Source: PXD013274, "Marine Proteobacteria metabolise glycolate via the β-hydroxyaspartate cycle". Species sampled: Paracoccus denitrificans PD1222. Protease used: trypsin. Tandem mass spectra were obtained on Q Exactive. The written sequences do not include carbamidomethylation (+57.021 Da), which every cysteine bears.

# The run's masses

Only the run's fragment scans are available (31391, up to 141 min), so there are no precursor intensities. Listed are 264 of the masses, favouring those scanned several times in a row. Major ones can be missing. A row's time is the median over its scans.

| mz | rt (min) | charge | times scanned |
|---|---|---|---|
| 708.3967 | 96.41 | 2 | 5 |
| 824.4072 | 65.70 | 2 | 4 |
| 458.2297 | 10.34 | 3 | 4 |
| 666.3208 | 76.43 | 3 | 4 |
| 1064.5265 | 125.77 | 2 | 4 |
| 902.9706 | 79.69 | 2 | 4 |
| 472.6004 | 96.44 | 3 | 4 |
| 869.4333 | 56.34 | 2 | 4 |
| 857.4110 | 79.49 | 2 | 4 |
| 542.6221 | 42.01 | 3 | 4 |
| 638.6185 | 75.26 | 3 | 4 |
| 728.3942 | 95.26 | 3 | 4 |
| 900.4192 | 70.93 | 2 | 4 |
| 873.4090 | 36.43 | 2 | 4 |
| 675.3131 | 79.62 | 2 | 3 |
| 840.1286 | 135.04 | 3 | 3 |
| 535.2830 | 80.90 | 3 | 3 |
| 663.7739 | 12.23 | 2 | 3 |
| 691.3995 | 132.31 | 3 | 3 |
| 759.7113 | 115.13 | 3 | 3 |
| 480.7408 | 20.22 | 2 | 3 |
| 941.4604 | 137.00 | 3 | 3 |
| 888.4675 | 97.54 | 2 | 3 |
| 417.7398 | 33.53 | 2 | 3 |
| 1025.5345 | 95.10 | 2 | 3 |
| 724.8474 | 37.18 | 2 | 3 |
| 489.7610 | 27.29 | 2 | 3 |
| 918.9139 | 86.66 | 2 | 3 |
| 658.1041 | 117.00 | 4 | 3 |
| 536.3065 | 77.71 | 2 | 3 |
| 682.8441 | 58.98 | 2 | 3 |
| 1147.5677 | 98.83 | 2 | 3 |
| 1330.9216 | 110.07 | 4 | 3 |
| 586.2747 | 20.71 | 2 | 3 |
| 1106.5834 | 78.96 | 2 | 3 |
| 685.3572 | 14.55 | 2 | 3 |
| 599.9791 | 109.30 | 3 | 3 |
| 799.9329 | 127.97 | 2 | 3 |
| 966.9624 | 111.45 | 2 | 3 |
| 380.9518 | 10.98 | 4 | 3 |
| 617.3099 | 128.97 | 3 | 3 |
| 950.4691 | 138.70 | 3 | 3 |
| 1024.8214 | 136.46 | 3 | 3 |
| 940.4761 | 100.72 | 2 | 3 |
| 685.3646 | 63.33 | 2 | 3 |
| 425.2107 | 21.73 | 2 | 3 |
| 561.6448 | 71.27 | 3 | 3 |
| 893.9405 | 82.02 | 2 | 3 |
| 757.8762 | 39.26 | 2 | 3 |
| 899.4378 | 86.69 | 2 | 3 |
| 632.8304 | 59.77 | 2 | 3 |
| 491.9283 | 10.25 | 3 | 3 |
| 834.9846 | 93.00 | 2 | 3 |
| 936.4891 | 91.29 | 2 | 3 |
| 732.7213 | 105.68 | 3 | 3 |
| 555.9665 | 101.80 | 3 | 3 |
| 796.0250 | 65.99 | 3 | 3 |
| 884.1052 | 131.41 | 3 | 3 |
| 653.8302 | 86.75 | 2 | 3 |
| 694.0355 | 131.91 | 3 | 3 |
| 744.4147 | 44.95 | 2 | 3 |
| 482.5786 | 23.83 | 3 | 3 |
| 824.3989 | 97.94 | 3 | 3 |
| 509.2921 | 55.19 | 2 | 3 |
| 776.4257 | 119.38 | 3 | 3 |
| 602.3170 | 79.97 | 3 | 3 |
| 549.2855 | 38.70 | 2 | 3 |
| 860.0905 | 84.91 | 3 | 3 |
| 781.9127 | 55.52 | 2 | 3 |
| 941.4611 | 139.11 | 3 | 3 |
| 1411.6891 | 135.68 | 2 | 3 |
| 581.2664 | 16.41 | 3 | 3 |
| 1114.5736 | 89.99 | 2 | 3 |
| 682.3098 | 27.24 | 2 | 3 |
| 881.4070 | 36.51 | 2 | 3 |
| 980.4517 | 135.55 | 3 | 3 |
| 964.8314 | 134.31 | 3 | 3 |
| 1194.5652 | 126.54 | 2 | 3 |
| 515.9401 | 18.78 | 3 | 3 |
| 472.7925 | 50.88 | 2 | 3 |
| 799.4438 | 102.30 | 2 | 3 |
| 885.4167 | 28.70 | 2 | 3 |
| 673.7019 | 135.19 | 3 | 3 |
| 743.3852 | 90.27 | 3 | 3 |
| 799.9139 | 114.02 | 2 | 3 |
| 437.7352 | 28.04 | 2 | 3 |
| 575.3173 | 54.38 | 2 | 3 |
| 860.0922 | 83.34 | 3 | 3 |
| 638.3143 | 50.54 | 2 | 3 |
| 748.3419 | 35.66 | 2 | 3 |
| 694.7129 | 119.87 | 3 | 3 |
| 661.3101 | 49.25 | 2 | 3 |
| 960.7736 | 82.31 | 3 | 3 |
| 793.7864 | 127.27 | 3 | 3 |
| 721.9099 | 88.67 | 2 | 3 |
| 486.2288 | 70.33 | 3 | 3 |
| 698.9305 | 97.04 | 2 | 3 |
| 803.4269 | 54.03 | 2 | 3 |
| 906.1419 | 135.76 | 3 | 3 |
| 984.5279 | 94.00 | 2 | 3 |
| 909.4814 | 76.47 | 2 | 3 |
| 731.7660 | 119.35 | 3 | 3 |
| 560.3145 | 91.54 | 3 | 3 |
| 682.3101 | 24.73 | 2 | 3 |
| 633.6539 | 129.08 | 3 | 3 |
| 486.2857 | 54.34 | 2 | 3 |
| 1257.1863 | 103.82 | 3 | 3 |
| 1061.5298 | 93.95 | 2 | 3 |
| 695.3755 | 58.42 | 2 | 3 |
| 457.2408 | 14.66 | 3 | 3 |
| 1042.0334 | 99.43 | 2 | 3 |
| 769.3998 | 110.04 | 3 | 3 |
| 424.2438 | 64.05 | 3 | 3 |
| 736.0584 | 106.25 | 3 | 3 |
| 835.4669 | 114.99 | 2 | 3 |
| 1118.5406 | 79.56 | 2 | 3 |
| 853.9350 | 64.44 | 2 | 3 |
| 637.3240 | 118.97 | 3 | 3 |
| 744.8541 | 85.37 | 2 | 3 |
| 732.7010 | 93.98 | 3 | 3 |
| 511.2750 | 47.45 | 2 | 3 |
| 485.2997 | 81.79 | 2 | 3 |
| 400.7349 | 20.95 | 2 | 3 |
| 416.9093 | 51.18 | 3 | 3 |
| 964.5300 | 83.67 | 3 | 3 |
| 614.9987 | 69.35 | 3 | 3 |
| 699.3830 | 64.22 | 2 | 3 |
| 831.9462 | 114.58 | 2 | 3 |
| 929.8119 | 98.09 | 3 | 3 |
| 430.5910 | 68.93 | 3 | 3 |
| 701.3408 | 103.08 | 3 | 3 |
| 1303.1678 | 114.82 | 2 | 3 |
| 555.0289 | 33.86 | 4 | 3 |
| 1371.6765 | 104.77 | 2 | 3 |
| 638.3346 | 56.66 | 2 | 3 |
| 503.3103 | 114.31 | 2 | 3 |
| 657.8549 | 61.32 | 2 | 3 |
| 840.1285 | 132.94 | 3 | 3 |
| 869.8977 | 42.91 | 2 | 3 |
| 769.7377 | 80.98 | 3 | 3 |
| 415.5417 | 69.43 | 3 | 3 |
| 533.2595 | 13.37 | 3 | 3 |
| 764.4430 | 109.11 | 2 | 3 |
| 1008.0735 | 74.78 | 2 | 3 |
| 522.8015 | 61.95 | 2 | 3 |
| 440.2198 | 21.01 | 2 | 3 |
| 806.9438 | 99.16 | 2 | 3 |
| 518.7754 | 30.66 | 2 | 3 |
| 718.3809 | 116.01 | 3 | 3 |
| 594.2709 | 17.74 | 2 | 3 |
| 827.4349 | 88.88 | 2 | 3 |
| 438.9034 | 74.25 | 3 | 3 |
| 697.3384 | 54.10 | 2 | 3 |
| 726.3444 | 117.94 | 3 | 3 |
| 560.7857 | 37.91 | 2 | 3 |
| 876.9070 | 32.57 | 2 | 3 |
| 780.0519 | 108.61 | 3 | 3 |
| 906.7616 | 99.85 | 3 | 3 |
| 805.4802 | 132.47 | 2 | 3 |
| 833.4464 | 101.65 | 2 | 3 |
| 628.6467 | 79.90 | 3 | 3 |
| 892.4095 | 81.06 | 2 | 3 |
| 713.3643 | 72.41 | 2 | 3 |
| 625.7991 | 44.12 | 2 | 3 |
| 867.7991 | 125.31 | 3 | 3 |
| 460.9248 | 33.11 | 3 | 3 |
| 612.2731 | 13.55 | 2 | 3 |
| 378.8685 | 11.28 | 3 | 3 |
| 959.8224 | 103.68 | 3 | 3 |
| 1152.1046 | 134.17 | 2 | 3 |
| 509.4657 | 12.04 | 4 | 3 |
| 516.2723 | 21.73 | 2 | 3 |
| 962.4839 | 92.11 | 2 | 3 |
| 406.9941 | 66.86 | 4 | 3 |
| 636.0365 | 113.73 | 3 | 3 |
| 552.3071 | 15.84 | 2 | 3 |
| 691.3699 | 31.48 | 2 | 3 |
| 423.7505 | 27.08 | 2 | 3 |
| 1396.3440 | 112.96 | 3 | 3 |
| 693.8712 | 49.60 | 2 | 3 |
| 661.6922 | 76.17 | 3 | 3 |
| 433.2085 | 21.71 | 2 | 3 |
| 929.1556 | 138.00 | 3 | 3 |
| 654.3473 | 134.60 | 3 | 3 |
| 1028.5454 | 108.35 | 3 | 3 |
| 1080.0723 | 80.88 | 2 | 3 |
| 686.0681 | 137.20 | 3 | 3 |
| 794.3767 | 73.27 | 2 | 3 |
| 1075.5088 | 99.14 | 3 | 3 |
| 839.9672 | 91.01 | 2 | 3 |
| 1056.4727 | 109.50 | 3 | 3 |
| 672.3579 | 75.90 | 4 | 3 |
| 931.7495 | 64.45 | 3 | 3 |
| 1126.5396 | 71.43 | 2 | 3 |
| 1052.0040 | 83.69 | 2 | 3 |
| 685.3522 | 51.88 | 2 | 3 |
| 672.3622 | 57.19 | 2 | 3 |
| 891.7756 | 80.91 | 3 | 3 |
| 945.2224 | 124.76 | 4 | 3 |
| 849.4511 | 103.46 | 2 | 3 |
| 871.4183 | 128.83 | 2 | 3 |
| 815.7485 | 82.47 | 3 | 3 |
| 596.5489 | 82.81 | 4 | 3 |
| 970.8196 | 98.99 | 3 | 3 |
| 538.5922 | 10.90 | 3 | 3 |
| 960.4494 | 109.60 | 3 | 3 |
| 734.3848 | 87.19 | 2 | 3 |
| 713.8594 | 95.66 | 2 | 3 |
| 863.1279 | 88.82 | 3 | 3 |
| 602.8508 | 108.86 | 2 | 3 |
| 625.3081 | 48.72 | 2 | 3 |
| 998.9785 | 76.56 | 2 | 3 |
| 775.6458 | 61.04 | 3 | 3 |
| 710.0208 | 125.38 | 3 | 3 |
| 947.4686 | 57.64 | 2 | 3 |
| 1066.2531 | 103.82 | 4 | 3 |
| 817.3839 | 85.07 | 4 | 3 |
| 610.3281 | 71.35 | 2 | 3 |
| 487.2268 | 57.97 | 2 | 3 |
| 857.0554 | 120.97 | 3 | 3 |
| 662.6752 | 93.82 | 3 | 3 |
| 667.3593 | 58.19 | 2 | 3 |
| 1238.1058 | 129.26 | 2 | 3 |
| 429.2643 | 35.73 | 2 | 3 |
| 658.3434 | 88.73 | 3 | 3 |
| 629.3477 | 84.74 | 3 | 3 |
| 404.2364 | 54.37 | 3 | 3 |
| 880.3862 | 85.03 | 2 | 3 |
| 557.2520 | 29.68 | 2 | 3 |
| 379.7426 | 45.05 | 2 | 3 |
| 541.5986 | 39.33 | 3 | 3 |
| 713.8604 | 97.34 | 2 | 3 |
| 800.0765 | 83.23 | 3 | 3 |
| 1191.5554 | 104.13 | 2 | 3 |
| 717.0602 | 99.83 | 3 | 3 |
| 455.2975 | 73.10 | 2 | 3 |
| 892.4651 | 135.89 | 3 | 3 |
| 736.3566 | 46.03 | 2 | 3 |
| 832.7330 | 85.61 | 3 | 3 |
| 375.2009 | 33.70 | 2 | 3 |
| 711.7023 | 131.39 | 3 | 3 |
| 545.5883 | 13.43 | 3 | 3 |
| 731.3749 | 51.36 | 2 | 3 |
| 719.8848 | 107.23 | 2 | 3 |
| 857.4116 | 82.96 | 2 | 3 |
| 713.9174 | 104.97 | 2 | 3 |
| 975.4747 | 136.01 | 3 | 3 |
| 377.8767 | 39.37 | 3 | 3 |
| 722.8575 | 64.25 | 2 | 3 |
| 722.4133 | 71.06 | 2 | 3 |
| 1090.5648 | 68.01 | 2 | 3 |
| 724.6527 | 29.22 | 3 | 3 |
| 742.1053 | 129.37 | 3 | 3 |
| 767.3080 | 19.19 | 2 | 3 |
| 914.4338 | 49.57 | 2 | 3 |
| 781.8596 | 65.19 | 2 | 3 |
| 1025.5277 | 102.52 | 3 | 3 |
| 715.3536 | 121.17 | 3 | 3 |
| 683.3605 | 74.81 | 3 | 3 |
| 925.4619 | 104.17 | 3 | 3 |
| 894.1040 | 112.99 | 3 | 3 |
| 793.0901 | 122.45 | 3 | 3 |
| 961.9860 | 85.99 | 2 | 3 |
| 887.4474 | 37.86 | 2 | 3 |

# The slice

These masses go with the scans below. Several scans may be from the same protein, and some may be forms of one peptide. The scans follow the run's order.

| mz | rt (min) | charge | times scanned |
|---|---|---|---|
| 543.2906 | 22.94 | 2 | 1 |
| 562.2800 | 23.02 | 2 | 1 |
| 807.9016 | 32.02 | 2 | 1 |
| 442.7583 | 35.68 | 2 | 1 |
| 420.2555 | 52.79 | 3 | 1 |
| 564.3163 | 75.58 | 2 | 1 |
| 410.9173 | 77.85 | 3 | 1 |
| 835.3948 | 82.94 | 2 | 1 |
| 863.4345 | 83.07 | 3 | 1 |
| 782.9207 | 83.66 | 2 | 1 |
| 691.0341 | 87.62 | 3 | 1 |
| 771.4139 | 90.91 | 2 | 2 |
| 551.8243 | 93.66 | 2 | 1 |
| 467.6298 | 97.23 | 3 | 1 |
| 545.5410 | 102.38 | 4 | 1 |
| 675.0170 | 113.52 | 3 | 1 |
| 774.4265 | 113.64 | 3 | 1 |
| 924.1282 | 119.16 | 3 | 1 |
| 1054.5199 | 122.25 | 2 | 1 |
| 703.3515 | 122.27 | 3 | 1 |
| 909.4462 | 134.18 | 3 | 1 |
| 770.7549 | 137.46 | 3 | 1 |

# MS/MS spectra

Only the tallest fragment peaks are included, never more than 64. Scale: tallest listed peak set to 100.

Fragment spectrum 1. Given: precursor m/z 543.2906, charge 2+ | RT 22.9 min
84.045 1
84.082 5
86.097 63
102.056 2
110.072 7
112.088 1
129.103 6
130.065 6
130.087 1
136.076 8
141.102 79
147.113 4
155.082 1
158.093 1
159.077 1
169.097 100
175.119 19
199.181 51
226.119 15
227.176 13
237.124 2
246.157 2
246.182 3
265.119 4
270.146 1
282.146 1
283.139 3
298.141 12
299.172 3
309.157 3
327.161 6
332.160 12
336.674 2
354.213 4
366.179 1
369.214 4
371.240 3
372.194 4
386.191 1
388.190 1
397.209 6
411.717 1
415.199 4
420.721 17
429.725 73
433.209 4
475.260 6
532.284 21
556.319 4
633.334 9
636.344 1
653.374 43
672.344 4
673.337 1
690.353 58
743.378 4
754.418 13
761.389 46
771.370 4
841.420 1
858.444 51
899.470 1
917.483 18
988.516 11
Matched peaks: 175.12 = y1+; 371.24 = y3+; 556.32 = y5+; 653.37 = y6+; 754.42 = y7+; 917.48 = y8+; 988.52 = y9+; 169.10 = b2+; 332.16 = b3+; 433.21 = b4+; 158.09 = y1-NH3+; 354.21 = y3-NH3+; 270.15 = y5-NH3++; 636.34 = y6-NH3+; 899.47 = y8-H2O+; 415.20 = b4-H2O+; 141.10 = a2+; 283.14 = PGQ internal; 84.05 = immonium Q-NH3; 112.09 = immonium R-NH3; 136.08 = immonium Y
Leading candidate: PAYTPGQPVR
Confidence: secure, 99%
From: NLP/P60 protein (Pden_2708, A1B5J8)

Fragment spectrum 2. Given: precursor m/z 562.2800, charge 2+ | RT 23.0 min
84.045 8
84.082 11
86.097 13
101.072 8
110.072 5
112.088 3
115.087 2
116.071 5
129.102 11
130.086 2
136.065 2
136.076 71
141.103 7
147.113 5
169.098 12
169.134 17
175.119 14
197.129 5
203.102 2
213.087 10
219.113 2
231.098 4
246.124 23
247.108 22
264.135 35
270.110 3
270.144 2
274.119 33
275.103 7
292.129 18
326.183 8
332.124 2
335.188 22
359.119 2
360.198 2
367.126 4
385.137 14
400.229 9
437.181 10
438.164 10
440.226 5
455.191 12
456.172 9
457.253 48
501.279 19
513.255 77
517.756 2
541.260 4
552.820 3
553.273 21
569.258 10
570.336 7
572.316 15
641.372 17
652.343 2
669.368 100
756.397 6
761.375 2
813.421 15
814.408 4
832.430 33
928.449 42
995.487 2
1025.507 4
Matched peaks: 175.12 = y1+; 400.23 = y4+; 501.28 = y5+; 572.32 = y6+; 669.37 = y7+; 335.19 = y7++; 832.43 = y8+; 995.49 = y9+; 292.13 = b2+; 455.19 = b3+; 326.18 = y3-NH3+; 652.34 = y7-NH3+; 274.12 = b2-H2O+; 275.10 = b2-NH3+; 437.18 = b3-H2O+; 438.16 = b3-NH3+; 101.07 = a1+; 264.14 = a2+; 553.27 = precursor-H2O++; 141.10 = PA-CO internal; 169.10 = PA internal; 270.14 = PAT internal; 84.05 = immonium Q-NH3; 112.09 = immonium R-NH3; 136.08 = immonium Y
Leading candidate: QYYPATGPAR
Confidence: secure, 99%
From: CDP-glycerol:poly(Glycerophosphate) glycerophosphotransferase (Pden_5027, A1BC43)

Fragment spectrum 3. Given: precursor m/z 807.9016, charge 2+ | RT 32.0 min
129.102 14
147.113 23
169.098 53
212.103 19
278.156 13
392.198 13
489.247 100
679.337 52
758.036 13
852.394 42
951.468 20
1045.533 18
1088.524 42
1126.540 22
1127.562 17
Matched peaks: 147.11 = y1+; 278.16 = y2+; 392.20 = y3+; 489.25 = y4+; 852.39 = y7+; 951.47 = y8+; 1088.52 = y9+; 679.34 = y12++; 1126.54 = b11+; 129.10 = y1-H2O+; 169.10 = b2-H2O+; 212.10 = PN internal
Leading candidate: VSAPATHVYAEPNMK
Confidence: secure, 99%
From: NLP/P60 protein (Pden_2708, A1B5J8)

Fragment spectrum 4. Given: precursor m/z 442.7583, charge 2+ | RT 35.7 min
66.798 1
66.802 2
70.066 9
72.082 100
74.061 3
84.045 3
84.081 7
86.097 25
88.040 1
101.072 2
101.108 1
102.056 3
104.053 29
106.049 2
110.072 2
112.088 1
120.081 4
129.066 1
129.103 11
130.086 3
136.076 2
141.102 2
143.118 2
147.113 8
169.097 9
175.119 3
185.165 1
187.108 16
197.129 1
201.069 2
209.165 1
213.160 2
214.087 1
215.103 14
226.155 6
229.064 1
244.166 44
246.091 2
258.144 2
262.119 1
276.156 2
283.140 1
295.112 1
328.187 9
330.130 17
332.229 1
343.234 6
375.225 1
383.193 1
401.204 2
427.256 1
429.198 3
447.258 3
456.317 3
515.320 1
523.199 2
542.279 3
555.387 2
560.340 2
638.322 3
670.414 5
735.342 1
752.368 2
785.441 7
Matched peaks: 147.11 = y1+; 244.17 = y2+; 343.23 = y3+; 456.32 = y4+; 555.39 = y5+; 670.41 = y6+; 785.44 = y7+; 215.10 = b2+; 330.13 = b3+; 429.20 = b4+; 542.28 = b5+; 129.10 = y1-H2O+; 130.09 = y1-NH3+; 226.16 = y2-H2O+; 187.11 = a2+; 401.20 = a4+; 185.17 = VI-CO internal; 197.13 = VP internal; 213.16 = VI internal; 328.19 = DVI internal; 427.26 = DVIV internal; 70.07 = immonium P; 72.08 = immonium V; 84.08 = immonium K-NH3; 86.10 = immonium L/I; 88.04 = immonium D; 101.11 = immonium K
Leading candidate: VDDVIVPK
Confidence: secure, 99%
From: CDP-glycerol:poly(Glycerophosphate) glycerophosphotransferase (Pden_5027, A1BC43)

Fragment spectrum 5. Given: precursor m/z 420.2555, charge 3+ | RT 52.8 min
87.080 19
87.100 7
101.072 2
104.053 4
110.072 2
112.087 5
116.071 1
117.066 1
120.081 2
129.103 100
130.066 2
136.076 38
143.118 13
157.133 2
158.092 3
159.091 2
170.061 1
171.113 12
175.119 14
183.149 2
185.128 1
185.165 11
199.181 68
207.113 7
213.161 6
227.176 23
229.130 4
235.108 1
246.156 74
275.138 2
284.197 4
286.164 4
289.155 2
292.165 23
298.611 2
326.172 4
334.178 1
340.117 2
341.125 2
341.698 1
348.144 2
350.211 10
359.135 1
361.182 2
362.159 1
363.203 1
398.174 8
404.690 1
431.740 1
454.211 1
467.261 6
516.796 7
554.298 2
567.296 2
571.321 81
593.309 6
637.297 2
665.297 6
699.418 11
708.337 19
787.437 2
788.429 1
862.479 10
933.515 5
Matched peaks: 175.12 = y1+; 246.16 = y2+; 361.18 = y3+; 571.32 = y5+; 286.16 = y5++; 699.42 = y6+; 350.21 = y6++; 862.48 = y7+; 431.74 = y7++; 933.52 = y8+; 467.26 = y8++; 516.80 = y9++; 227.18 = b2+; 158.09 = y1-NH3+; 229.13 = y2-NH3+; 554.30 = y5-NH3+; 341.70 = y6-NH3++; 199.18 = a2+; 143.12 = VA-CO internal; 171.11 = VA internal; 185.17 = LV-CO internal; 207.11 = AY-CO internal; 213.16 = LV internal; 235.11 = AY internal; 284.20 = LVA internal; 292.17 = YK internal; 326.17 = PLD internal; 334.18 = VAY internal; 363.20 = AYK internal; 112.09 = immonium R-NH3; 136.08 = immonium Y
Leading candidate: LLVAYKPLDAR
Confidence: secure, 99%
From: CDP-glycerol:poly(Glycerophosphate) glycerophosphotransferase (Pden_5027, A1BC43)

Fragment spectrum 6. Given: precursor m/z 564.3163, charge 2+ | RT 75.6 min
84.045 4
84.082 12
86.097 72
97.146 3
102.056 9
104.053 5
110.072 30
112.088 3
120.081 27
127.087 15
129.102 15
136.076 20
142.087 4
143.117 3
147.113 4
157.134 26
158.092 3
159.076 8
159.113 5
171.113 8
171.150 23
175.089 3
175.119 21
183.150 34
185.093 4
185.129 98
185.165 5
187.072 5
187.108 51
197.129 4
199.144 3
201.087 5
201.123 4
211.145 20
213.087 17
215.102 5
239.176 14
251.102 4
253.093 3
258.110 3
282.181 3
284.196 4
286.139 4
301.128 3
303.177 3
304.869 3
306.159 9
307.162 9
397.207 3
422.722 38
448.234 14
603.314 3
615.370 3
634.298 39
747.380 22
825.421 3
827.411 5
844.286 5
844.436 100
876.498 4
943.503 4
Matched peaks: 175.12 = y1+; 448.23 = y3+; 634.30 = y5+; 747.38 = y6+; 844.44 = y7+; 422.72 = y7++; 943.50 = y8+; 185.13 = b2+; 284.20 = b3+; 158.09 = y1-NH3+; 827.41 = y7-NH3+; 157.13 = a2+; 143.12 = AV-CO internal; 159.08 = AD-CO internal; 171.11 = AV internal; 183.15 = PL-CO internal; 187.07 = AD internal; 197.13 = VP internal; 211.15 = PL internal; 282.18 = PLA internal; 397.21 = PLAD internal; 86.10 = immonium L/I; 112.09 = immonium R-NH3
Leading candidate: LAVPLADLCR
Confidence: secure, 99%
From: NLP/P60 protein (Pden_2708, A1B5J8)

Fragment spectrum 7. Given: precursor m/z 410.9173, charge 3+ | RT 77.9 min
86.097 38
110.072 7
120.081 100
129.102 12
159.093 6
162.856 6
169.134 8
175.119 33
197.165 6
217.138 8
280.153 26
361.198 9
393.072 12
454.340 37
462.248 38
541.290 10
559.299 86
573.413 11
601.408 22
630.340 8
Matched peaks: 175.12 = y1+; 361.20 = y2+; 462.25 = y3+; 559.30 = y4+; 280.15 = y4++; 630.34 = y5+; 454.34 = b4+; 601.41 = b5+; 541.29 = y4-H2O+; 573.41 = a5+; 86.10 = immonium L/I; 120.08 = immonium F; 159.09 = immonium W
Leading candidate: KIVLFAPTWR
Confidence: secure, 99%
From: CDP-glycerol:poly(Glycerophosphate) glycerophosphotransferase (Pden_5027, A1BC43)

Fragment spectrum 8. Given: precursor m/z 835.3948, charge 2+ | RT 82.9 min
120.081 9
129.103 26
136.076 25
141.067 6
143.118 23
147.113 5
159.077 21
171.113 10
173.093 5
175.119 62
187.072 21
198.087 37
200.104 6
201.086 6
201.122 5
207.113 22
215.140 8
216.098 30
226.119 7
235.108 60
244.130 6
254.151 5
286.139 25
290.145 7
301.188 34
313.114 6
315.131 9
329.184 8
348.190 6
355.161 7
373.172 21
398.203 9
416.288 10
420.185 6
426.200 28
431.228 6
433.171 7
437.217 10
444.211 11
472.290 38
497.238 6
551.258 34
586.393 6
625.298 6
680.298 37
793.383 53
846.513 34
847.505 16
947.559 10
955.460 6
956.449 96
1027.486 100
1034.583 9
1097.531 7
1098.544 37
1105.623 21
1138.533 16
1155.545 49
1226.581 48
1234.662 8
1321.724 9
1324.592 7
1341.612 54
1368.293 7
Matched peaks: 175.12 = y1+; 290.15 = y2+; 437.22 = y3+; 551.26 = y4+; 680.30 = y5+; 793.38 = y6+; 956.45 = y7+; 1027.49 = y8+; 1155.55 = y9+; 1226.58 = y10+; 1341.61 = y11+; 159.08 = b2+; 216.10 = b3+; 329.18 = b4+; 444.21 = b5+; 420.19 = y3-NH3+; 1324.59 = y11-NH3+; 141.07 = b2-H2O+; 198.09 = b3-H2O+; 426.20 = b5-H2O+; 497.24 = b6-H2O+; 625.30 = b7-H2O+; 301.19 = a4+; 143.12 = GL-CO internal; 171.11 = GL internal; 187.07 = DA internal; 200.10 = AQ internal; 207.11 = AY-CO internal; 235.11 = AY internal; 286.14 = GLD internal; 315.13 = DAQ internal; 348.19 = AYI internal; 373.17 = SGLD internal; 120.08 = immonium F; 136.08 = immonium Y
Leading candidate: ASGLDAQAYIENFDR
Confidence: secure, 99%
From: CDP-glycerol:poly(Glycerophosphate) glycerophosphotransferase (Pden_5027, A1BC43)

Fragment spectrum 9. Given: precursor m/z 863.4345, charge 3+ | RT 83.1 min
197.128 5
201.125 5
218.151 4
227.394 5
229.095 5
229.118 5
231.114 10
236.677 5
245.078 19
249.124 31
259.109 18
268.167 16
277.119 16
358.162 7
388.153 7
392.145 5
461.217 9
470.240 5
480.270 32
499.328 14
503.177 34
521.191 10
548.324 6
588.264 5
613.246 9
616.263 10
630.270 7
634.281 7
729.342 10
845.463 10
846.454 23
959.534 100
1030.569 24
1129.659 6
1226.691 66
Matched peaks: 218.15 = y2+; 499.33 = y5+; 959.53 = y9+; 480.27 = y9++; 1030.57 = y10+; 1129.66 = y11+; 1226.69 = y12+; 277.12 = b2+; 521.19 = b4+; 634.28 = b5+; 201.13 = y2-NH3+; 845.46 = y8-NH3+; 259.11 = b2-H2O+; 388.15 = b3-H2O+; 503.18 = b4-H2O+; 616.26 = b5-H2O+; 249.12 = a2+; 197.13 = PV internal; 229.10 = NN internal; 229.12 = DI internal; 245.08 = ED internal; 268.17 = APV internal; 358.16 = EDI internal; 392.15 = FED internal; 461.22 = PPEH internal
Leading candidate: EFEDIVCGLNNAPVAPPEHPALAK
Confidence: probable, 90%
From: CDP-glycerol:poly(Glycerophosphate) glycerophosphotransferase (Pden_5027, A1BC43)

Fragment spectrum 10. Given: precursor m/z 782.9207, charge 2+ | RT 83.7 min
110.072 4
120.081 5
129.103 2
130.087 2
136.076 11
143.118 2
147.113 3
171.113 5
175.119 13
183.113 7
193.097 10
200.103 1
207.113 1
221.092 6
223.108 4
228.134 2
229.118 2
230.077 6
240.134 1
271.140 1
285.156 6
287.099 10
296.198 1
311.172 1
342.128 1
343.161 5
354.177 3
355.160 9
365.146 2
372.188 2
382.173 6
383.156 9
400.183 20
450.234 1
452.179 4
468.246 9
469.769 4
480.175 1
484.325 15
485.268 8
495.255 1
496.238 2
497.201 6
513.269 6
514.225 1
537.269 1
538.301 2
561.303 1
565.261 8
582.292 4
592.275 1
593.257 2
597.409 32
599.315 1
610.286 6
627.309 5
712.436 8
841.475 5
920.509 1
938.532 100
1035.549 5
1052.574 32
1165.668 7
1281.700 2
Matched peaks: 175.12 = y1+; 484.33 = y4+; 597.41 = y5+; 712.44 = y6+; 841.48 = y7+; 938.53 = y8+; 469.77 = y8++; 1052.57 = y9+; 1165.67 = y10+; 171.11 = b2+; 285.16 = b3+; 400.18 = b4+; 513.27 = b5+; 627.31 = b6+; 1035.55 = y9-NH3+; 382.17 = b4-H2O+; 383.16 = b4-NH3+; 495.26 = b5-H2O+; 496.24 = b5-NH3+; 610.29 = b6-NH3+; 143.12 = a2+; 372.19 = a4+; 599.32 = a6+; 228.13 = LN internal; 229.12 = DL internal; 230.08 = ND internal; 287.10 = GND internal; 342.13 = PED internal; 343.16 = NDL internal
Leading candidate: LGNDLNPEDLPVIR
Confidence: secure, 99%
From: CDP-glycerol:poly(Glycerophosphate) glycerophosphotransferase (Pden_5027, A1BC43)

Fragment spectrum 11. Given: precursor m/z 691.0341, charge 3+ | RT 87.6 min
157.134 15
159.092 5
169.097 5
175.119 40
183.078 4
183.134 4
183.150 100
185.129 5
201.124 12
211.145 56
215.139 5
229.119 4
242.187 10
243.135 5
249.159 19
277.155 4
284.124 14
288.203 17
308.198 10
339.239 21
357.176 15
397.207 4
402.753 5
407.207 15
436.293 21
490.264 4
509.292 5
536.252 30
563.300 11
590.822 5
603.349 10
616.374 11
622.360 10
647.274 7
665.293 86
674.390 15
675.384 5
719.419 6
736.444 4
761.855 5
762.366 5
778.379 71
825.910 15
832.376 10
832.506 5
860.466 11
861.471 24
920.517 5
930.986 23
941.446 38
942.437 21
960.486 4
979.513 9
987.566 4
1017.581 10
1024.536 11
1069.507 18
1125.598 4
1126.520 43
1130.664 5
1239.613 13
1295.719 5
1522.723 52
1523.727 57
Matched peaks: 175.12 = y1+; 407.21 = y3+; 536.25 = y4+; 665.29 = y5+; 778.38 = y6+; 941.45 = y7+; 1069.51 = y9+; 1126.52 = y10+; 1239.61 = y11+; 1522.72 = y14+; 761.86 = y14++; 825.91 = y15++; 930.99 = y17++; 979.51 = y18++; 211.15 = b2+; 308.20 = b3+; 832.51 = b8+; 1130.66 = b12+; 647.27 = y5-H2O+; 183.15 = a2+; 169.10 = PA internal; 201.12 = DI-CO internal; 215.14 = IE-CO internal; 229.12 = DI internal; 242.19 = LK internal; 243.14 = IE internal; 249.16 = YI-CO internal; 277.16 = YI internal; 284.12 = PAD internal; 339.24 = PLK internal; 357.18 = ADIG internal; 397.21 = PADI internal; 436.29 = PPLK internal; 622.36 = PLKPAD internal; 1523.73 = y14+ M+1
Leading candidate: LPPLKPADIGGAYIEETMR
Confidence: secure, 99%
From: CDP-glycerol:poly(Glycerophosphate) glycerophosphotransferase (Pden_5027, A1BC43)

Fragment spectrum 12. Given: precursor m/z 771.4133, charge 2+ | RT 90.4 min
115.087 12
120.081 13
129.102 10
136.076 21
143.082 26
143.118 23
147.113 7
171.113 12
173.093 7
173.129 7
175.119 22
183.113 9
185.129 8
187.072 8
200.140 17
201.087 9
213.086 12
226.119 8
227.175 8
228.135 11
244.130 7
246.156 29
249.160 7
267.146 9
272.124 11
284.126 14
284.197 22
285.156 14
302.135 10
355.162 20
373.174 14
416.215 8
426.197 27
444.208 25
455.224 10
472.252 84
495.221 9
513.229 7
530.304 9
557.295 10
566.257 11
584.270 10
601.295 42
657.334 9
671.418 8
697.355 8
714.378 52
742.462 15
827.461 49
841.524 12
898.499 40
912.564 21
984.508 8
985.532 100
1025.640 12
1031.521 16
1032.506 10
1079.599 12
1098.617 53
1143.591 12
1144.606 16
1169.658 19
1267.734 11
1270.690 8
Matched peaks: 175.12 = y1+; 246.16 = y2+; 472.25 = y4+; 601.30 = y5+; 714.38 = y6+; 827.46 = y7+; 898.50 = y8+; 985.53 = y9+; 1098.62 = y10+; 1169.66 = y11+; 1270.69 = y12+; 143.08 = b2+; 272.12 = b3+; 373.17 = b4+; 444.21 = b5+; 557.30 = b6+; 455.22 = y4-NH3+; 584.27 = y5-NH3+; 355.16 = b4-H2O+; 426.20 = b5-H2O+; 697.36 = b8-H2O+; 115.09 = a2+; 244.13 = a3+; 416.22 = a5+; 173.09 = TA internal; 185.13 = AL internal; 201.09 = AE internal; 227.18 = LL internal; 284.13 = AET-H2O internal; 302.14 = AET internal
Leading candidate: AAETALSALLEPEAR
Confidence: secure, 99%
From: CDP-glycerol:poly(Glycerophosphate) glycerophosphotransferase (Pden_5027, A1BC43)

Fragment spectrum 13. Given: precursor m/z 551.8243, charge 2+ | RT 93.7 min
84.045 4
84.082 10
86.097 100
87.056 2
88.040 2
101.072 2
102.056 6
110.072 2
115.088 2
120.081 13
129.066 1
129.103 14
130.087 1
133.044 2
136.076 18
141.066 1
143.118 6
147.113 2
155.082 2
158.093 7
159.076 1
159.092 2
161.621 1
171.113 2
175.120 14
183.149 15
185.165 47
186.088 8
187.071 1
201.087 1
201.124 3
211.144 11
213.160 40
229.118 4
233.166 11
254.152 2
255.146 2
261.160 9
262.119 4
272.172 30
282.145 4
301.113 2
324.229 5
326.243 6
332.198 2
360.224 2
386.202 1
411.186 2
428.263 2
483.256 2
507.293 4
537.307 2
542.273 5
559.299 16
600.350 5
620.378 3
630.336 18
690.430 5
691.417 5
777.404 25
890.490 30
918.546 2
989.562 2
Compared with scan 7, the neutral mass is about 128.10 Da lighter. Recurring here: that scan's y1+, y4+ and y5+. Moved by the same mass: scan 7's b4+ to 326.24 (b3+ here).
Matched peaks: 175.12 = y1+; 559.30 = y4+; 630.34 = y5+; 777.40 = y6+; 890.49 = y7+; 989.56 = y8+; 213.16 = b2+; 326.24 = b3+; 158.09 = y1-NH3+; 542.27 = y4-NH3+; 185.17 = a2+; 233.17 = LF-CO internal; 261.16 = LF internal; 332.20 = LFA internal; 86.10 = immonium L/I; 120.08 = immonium F; 159.09 = immonium W
Leading candidate: IVLFAPTWR
Confidence: secure, 99%
From: CDP-glycerol:poly(Glycerophosphate) glycerophosphotransferase (Pden_5027, A1BC43)

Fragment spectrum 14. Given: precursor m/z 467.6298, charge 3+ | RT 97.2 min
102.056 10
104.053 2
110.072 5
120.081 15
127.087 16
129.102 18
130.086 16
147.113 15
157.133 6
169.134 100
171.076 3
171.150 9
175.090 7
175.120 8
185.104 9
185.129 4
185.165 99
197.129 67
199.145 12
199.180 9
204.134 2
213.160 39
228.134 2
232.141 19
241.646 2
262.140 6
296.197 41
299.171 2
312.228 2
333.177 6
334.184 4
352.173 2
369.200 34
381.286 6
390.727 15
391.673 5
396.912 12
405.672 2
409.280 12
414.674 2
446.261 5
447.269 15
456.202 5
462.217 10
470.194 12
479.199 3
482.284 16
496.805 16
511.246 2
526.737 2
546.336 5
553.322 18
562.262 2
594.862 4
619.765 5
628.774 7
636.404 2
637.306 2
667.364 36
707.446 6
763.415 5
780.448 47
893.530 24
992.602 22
Matched peaks: 175.12 = y1+; 232.14 = y2+; 369.20 = y3+; 185.10 = y3++; 482.28 = y4+; 241.65 = y4++; 553.32 = y5+; 667.36 = y6+; 334.18 = y6++; 780.45 = y7+; 390.73 = y7++; 893.53 = y8+; 447.27 = y8++; 992.60 = y9+; 496.81 = y9++; 546.34 = y10++; 594.86 = y11++; 396.91 = y11+++; 213.16 = b2+; 409.28 = b4+; 352.17 = y3-NH3+; 763.42 = y7-NH3+; 185.17 = a2+; 381.29 = a4+; 157.13 = AL-CO internal; 169.13 = VP-CO internal; 171.15 = VV-CO internal; 185.13 = AL internal; 197.13 = VP internal; 199.15 = VV internal; 228.13 = LN internal; 296.20 = VPV internal; 299.17 = LNA internal; 312.23 = VVI internal; 636.40 = PVVILN internal; 110.07 = immonium H
Leading candidate: LVPVVILNALHGR
Confidence: probable, 90%

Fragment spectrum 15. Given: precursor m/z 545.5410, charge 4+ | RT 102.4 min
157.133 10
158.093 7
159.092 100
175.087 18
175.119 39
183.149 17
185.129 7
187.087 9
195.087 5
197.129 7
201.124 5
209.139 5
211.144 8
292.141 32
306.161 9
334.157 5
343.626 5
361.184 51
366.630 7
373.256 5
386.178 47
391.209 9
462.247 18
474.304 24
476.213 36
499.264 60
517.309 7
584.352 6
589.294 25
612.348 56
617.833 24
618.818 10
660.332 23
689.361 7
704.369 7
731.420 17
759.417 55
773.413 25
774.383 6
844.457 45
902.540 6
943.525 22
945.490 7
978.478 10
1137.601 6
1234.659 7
Matched peaks: 175.12 = y1+; 361.18 = y3+; 476.21 = y4+; 589.29 = y5+; 660.33 = y6+; 773.41 = y7+; 844.46 = y8+; 943.53 = y9+; 1137.60 = y11+; 1234.66 = y12+; 617.83 = y12++; 386.18 = b3+; 499.26 = b4+; 612.35 = b5+; 759.42 = b6+; 945.49 = b7+; 618.82 = b10++; 158.09 = y1-NH3+; 584.35 = a5+; 731.42 = a6+; 157.13 = AL-CO internal; 185.13 = AL internal; 195.09 = GH internal; 292.14 = PGH internal; 306.16 = FW-CO internal; 334.16 = FW internal; 391.21 = PGHV internal; 462.25 = PGHVA internal; 159.09 = immonium W
Leading candidate: RNDLLFWPGHVALALDGER
Confidence: secure, 99%
From: NLP/P60 protein (Pden_2708, A1B5J8)

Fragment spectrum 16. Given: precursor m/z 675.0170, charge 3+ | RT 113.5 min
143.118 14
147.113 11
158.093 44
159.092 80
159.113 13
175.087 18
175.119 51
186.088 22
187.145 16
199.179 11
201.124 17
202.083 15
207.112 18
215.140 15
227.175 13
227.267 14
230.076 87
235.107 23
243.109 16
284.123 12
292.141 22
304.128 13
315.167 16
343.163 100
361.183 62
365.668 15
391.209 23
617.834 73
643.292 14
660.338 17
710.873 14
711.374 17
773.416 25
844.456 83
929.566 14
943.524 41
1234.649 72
Compared with scan 15, the neutral mass is about 156.11 Da lighter. Shared peaks include scan 15's y1+, y3+, y6+, y7+, y8+, y9+, y12+ and y12++. Moved by the same mass: that scan's b3+ to 230.08 (b2+ here), b4+ to 343.16 (b3+ here).
Matched peaks: 175.12 = y1+; 361.18 = y3+; 660.34 = y6+; 773.42 = y7+; 844.46 = y8+; 943.52 = y9+; 1234.65 = y12+; 617.83 = y12++; 710.87 = y13++; 230.08 = b2+; 343.16 = b3+; 158.09 = y1-NH3+; 202.08 = a2+; 315.17 = a3+; 199.18 = LL-CO internal; 227.18 = LL internal; 292.14 = PGH internal; 391.21 = PGHV internal; 159.09 = immonium W; 711.37 = y13++ M+1
Leading candidate: NDLLFWPGHVALALDGER
Confidence: secure, 99%
From: NLP/P60 protein (Pden_2708, A1B5J8)

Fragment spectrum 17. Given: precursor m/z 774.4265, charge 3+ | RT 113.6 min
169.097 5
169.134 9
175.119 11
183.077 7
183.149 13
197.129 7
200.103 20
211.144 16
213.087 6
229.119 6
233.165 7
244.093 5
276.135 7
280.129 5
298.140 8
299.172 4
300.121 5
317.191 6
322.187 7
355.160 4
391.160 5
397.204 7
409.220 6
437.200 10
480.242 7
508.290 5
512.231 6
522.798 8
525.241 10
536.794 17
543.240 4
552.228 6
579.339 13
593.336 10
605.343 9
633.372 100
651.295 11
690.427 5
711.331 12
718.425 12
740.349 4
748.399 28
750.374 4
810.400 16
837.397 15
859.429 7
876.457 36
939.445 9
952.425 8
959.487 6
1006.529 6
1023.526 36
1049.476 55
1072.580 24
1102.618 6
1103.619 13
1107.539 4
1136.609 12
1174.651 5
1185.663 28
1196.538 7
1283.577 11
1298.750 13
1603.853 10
Matched peaks: 175.12 = y1+; 322.19 = y2+; 633.37 = y5+; 317.19 = y5++; 748.40 = y6+; 876.46 = y7+; 1023.53 = y8+; 1136.61 = y9+; 1603.85 = y14+; 1006.53 = y18++; 211.14 = b2+; 718.43 = b7+; 1072.58 = b11+; 536.79 = b11++; 1185.66 = b12+; 593.34 = b12++; 1298.75 = b13+; 859.43 = y7-NH3+; 183.15 = a2+; 690.43 = a7+; 169.13 = PV-CO internal; 197.13 = PV internal; 213.09 = DP internal; 244.09 = QD internal; 276.14 = FQ internal; 280.13 = PEA-H2O internal; 298.14 = PEA internal; 355.16 = PEAG internal; 391.16 = FQD internal; 409.22 = SLAH internal; 605.34 = PVSLAH internal
Leading candidate: LPVSLAHPEAGLLFQDPTLFR
Confidence: secure, 99%
From: CDP-glycerol:poly(Glycerophosphate) glycerophosphotransferase (Pden_5027, A1BC43)

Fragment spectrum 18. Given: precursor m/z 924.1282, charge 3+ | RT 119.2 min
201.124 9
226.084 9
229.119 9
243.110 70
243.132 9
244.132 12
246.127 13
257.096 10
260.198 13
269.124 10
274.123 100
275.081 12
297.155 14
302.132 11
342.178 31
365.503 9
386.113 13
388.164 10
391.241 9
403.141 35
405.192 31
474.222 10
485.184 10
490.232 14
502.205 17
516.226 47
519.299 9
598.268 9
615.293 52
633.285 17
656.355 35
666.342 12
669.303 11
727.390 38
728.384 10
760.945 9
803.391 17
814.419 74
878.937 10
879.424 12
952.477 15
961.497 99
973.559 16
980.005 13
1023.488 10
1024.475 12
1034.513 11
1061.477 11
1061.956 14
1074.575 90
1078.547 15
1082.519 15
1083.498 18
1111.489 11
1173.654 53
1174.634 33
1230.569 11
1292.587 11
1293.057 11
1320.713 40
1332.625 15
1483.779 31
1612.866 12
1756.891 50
Matched peaks: 260.20 = y2+; 391.24 = y3+; 519.30 = y4+; 656.36 = y5+; 727.39 = y6+; 814.42 = y7+; 961.50 = y8+; 1074.58 = y9+; 1173.65 = y10+; 1320.71 = y11+; 1483.78 = y12+; 1756.89 = y15+; 878.94 = y15++; 1078.55 = y19++; 274.12 = b2+; 388.16 = b3+; 516.23 = b4+; 615.29 = b5+; 1034.51 = y18-NH3++; 598.27 = b5-NH3+; 669.30 = b6-NH3+; 246.13 = a2+; 201.12 = SL internal; 243.11 = NQ internal; 275.08 = CN internal; 342.18 = NQV internal; 403.14 = CNQ internal; 502.21 = CNQV internal
Leading candidate: LCNQVAQSLGSEYFVLFSAHQMLK
Confidence: secure, 99%
From: CDP-glycerol:poly(Glycerophosphate) glycerophosphotransferase (Pden_5027, A1BC43)

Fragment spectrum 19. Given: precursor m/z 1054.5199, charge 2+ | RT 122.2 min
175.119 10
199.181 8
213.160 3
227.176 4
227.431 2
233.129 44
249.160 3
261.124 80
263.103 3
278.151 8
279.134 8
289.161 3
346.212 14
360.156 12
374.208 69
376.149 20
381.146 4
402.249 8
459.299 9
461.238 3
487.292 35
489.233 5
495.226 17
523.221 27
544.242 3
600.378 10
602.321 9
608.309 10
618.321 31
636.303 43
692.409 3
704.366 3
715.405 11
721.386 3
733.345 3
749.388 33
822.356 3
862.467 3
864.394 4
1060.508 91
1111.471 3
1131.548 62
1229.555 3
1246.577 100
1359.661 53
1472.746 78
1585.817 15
Matched peaks: 175.12 = y1+; 289.16 = y2+; 402.25 = y3+; 618.32 = y5+; 733.35 = y6+; 864.39 = y7+; 1060.51 = y9+; 1131.55 = y10+; 1246.58 = y11+; 1359.66 = y12+; 1472.75 = y13+; 1585.82 = y14+; 263.10 = b2+; 360.16 = b3+; 523.22 = b4+; 636.30 = b5+; 749.39 = b6+; 862.47 = b7+; 1229.56 = y11-NH3+; 495.23 = a4+; 608.31 = a5+; 199.18 = IL-CO internal; 227.18 = IL internal; 233.13 = PY-CO internal; 261.12 = PY internal; 374.21 = PYI internal; 376.15 = DPY internal; 487.29 = PYIL internal; 489.23 = DPYI internal; 600.38 = PYILI internal; 715.41 = PYILID internal
Leading candidate: FDPYILIDAPVMDSELNR
Confidence: secure, 99%
From: CDP-glycerol:poly(Glycerophosphate) glycerophosphotransferase (Pden_5027, A1BC43)

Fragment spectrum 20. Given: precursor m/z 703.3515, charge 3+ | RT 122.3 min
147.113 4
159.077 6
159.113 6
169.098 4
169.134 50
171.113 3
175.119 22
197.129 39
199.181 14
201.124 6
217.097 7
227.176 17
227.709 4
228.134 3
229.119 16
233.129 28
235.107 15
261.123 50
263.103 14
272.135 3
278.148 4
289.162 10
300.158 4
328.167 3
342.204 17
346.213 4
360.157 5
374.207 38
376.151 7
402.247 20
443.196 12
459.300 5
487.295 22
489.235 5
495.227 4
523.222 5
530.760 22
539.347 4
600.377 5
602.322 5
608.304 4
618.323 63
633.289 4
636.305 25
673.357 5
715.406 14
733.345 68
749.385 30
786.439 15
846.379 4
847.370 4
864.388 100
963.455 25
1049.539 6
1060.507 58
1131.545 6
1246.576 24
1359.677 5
The same neutral mass as scan 19, in a different charge state and at about the same time. Shared peaks include that scan's y3+, y5+, y6+, y7+, y9+, y10+, y11+ and y12+.
Matched peaks: 175.12 = y1+; 289.16 = y2+; 402.25 = y3+; 618.32 = y5+; 733.35 = y6+; 864.39 = y7+; 963.46 = y8+; 1060.51 = y9+; 530.76 = y9++; 1131.55 = y10+; 1246.58 = y11+; 1359.68 = y12+; 263.10 = b2+; 360.16 = b3+; 523.22 = b4+; 636.31 = b5+; 749.39 = b6+; 272.14 = y2-NH3+; 846.38 = y7-H2O+; 847.37 = y7-NH3+; 235.11 = a2+; 495.23 = a4+; 169.10 = AP internal; 169.13 = PV-CO internal; 197.13 = PV internal; 199.18 = IL-CO internal; 201.12 = ID-CO internal; 227.18 = IL internal; 228.13 = LN internal; 229.12 = ID internal; 233.13 = PY-CO internal; 261.12 = PY internal; 300.16 = IDA internal; 328.17 = PVM internal; 342.20 = LID internal; 374.21 = PYI internal; 376.15 = DPY internal; 443.20 = PVMD internal; 487.30 = PYIL internal; 489.24 = DPYI internal; 600.38 = PYILI internal; 715.41 = PYILID internal
Leading candidate: FDPYILIDAPVMDSELNR
Confidence: secure, 99%
From: CDP-glycerol:poly(Glycerophosphate) glycerophosphotransferase (Pden_5027, A1BC43)

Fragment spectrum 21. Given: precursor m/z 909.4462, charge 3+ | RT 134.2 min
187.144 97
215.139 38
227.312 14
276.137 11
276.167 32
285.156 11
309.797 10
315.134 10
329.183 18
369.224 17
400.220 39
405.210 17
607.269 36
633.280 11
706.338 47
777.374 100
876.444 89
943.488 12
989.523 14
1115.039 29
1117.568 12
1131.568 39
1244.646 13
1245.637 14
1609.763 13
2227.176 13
Matched peaks: 276.17 = y2+; 405.21 = y3+; 607.27 = y5+; 706.34 = y6+; 777.37 = y7+; 876.44 = y8+; 989.52 = y9+; 215.14 = b2+; 329.18 = b3+; 400.22 = b4+; 1609.76 = b13+; 187.14 = a2+; 285.16 = NAV internal
Leading candidate: TLNAVFQLYHCFDQIVAVSDETR
Confidence: secure, 99%
From: CDP-glycerol:poly(Glycerophosphate) glycerophosphotransferase (Pden_5027, A1BC43)

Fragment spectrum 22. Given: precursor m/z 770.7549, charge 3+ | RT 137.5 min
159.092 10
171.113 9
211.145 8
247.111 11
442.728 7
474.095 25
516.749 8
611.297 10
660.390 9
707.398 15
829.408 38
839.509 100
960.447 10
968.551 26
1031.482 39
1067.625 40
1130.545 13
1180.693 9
Matched peaks: 839.51 = y8+; 968.55 = y9+; 1067.63 = y10+; 1180.69 = y11+; 611.30 = b6+; 829.41 = b8+; 960.45 = b9+; 1031.48 = b10+; 1130.55 = b11+; 171.11 = AV internal; 211.15 = PI internal
Leading candidate: MVHATAFAMAVIVEPIAQAIAR
Confidence: probable, 90%
From: NLP/P60 protein (Pden_2708, A1B5J8)

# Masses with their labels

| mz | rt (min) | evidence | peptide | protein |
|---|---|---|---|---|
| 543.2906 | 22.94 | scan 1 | PAYTPGQPVR | NLP/P60 protein (A1B5J8) |
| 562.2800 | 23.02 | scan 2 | QYYPATGPAR | CDP-glycerol:poly(Glycerophosphate) glycerophosphotransferase (A1BC43) |
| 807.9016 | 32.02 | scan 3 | VSAPATHVYAEPNMK | NLP/P60 protein (A1B5J8) |
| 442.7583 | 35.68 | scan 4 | VDDVIVPK | CDP-glycerol:poly(Glycerophosphate) glycerophosphotransferase (A1BC43) |
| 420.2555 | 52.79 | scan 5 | LLVAYKPLDAR | CDP-glycerol:poly(Glycerophosphate) glycerophosphotransferase (A1BC43) |
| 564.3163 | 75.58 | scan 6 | LAVPLADLCR | NLP/P60 protein (A1B5J8) |
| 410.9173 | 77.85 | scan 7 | KIVLFAPTWR | CDP-glycerol:poly(Glycerophosphate) glycerophosphotransferase (A1BC43) |
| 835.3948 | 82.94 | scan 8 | ASGLDAQAYIENFDR | CDP-glycerol:poly(Glycerophosphate) glycerophosphotransferase (A1BC43) |
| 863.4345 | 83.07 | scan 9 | EFEDIVCGLNNAPVAPPEHPALAK | CDP-glycerol:poly(Glycerophosphate) glycerophosphotransferase (A1BC43) |
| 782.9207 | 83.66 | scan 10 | LGNDLNPEDLPVIR | CDP-glycerol:poly(Glycerophosphate) glycerophosphotransferase (A1BC43) |
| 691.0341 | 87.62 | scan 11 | LPPLKPADIGGAYIEETMR | CDP-glycerol:poly(Glycerophosphate) glycerophosphotransferase (A1BC43) |
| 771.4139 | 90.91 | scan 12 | AAETALSALLEPEAR | CDP-glycerol:poly(Glycerophosphate) glycerophosphotransferase (A1BC43) |
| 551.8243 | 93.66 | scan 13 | IVLFAPTWR | CDP-glycerol:poly(Glycerophosphate) glycerophosphotransferase (A1BC43) |
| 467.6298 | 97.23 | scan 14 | LVPVVILNALHGR | - |
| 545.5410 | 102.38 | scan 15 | RNDLLFWPGHVALALDGER | NLP/P60 protein (A1B5J8) |
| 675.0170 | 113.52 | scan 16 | NDLLFWPGHVALALDGER | NLP/P60 protein (A1B5J8) |
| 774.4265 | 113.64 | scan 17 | LPVSLAHPEAGLLFQDPTLFR | CDP-glycerol:poly(Glycerophosphate) glycerophosphotransferase (A1BC43) |
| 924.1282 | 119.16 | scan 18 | LCNQVAQSLGSEYFVLFSAHQMLK | CDP-glycerol:poly(Glycerophosphate) glycerophosphotransferase (A1BC43) |
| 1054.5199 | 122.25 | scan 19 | FDPYILIDAPVMDSELNR | CDP-glycerol:poly(Glycerophosphate) glycerophosphotransferase (A1BC43) |
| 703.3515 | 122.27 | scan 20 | FDPYILIDAPVMDSELNR | CDP-glycerol:poly(Glycerophosphate) glycerophosphotransferase (A1BC43) |
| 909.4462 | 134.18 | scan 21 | TLNAVFQLYHCFDQIVAVSDETR | CDP-glycerol:poly(Glycerophosphate) glycerophosphotransferase (A1BC43) |
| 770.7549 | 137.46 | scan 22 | MVHATAFAMAVIVEPIAQAIAR | NLP/P60 protein (A1B5J8) |

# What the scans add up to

- Scans 1, 3, 6, 15, 16 and 22: 6 peptides of NLP/P60 protein (Pden_2708, A1B5J8). These scans cover residues 27-46, 101-115 and 218-258 of its 282 residues.
- Scans 2, 4, 5, 7, 8, 9, 10, 11, 12, 13, 17, 18, 19, 20 and 21: 14 peptides of CDP-glycerol:poly(Glycerophosphate) glycerophosphotransferase (Pden_5027, A1BC43). These scans cover residues 9-19, 49-63, 230-237, 254-263, 279-302, 414-428, 468-485, 520-533, 597-619, 628-637, 654-674 and 812-854 of its 856 residues.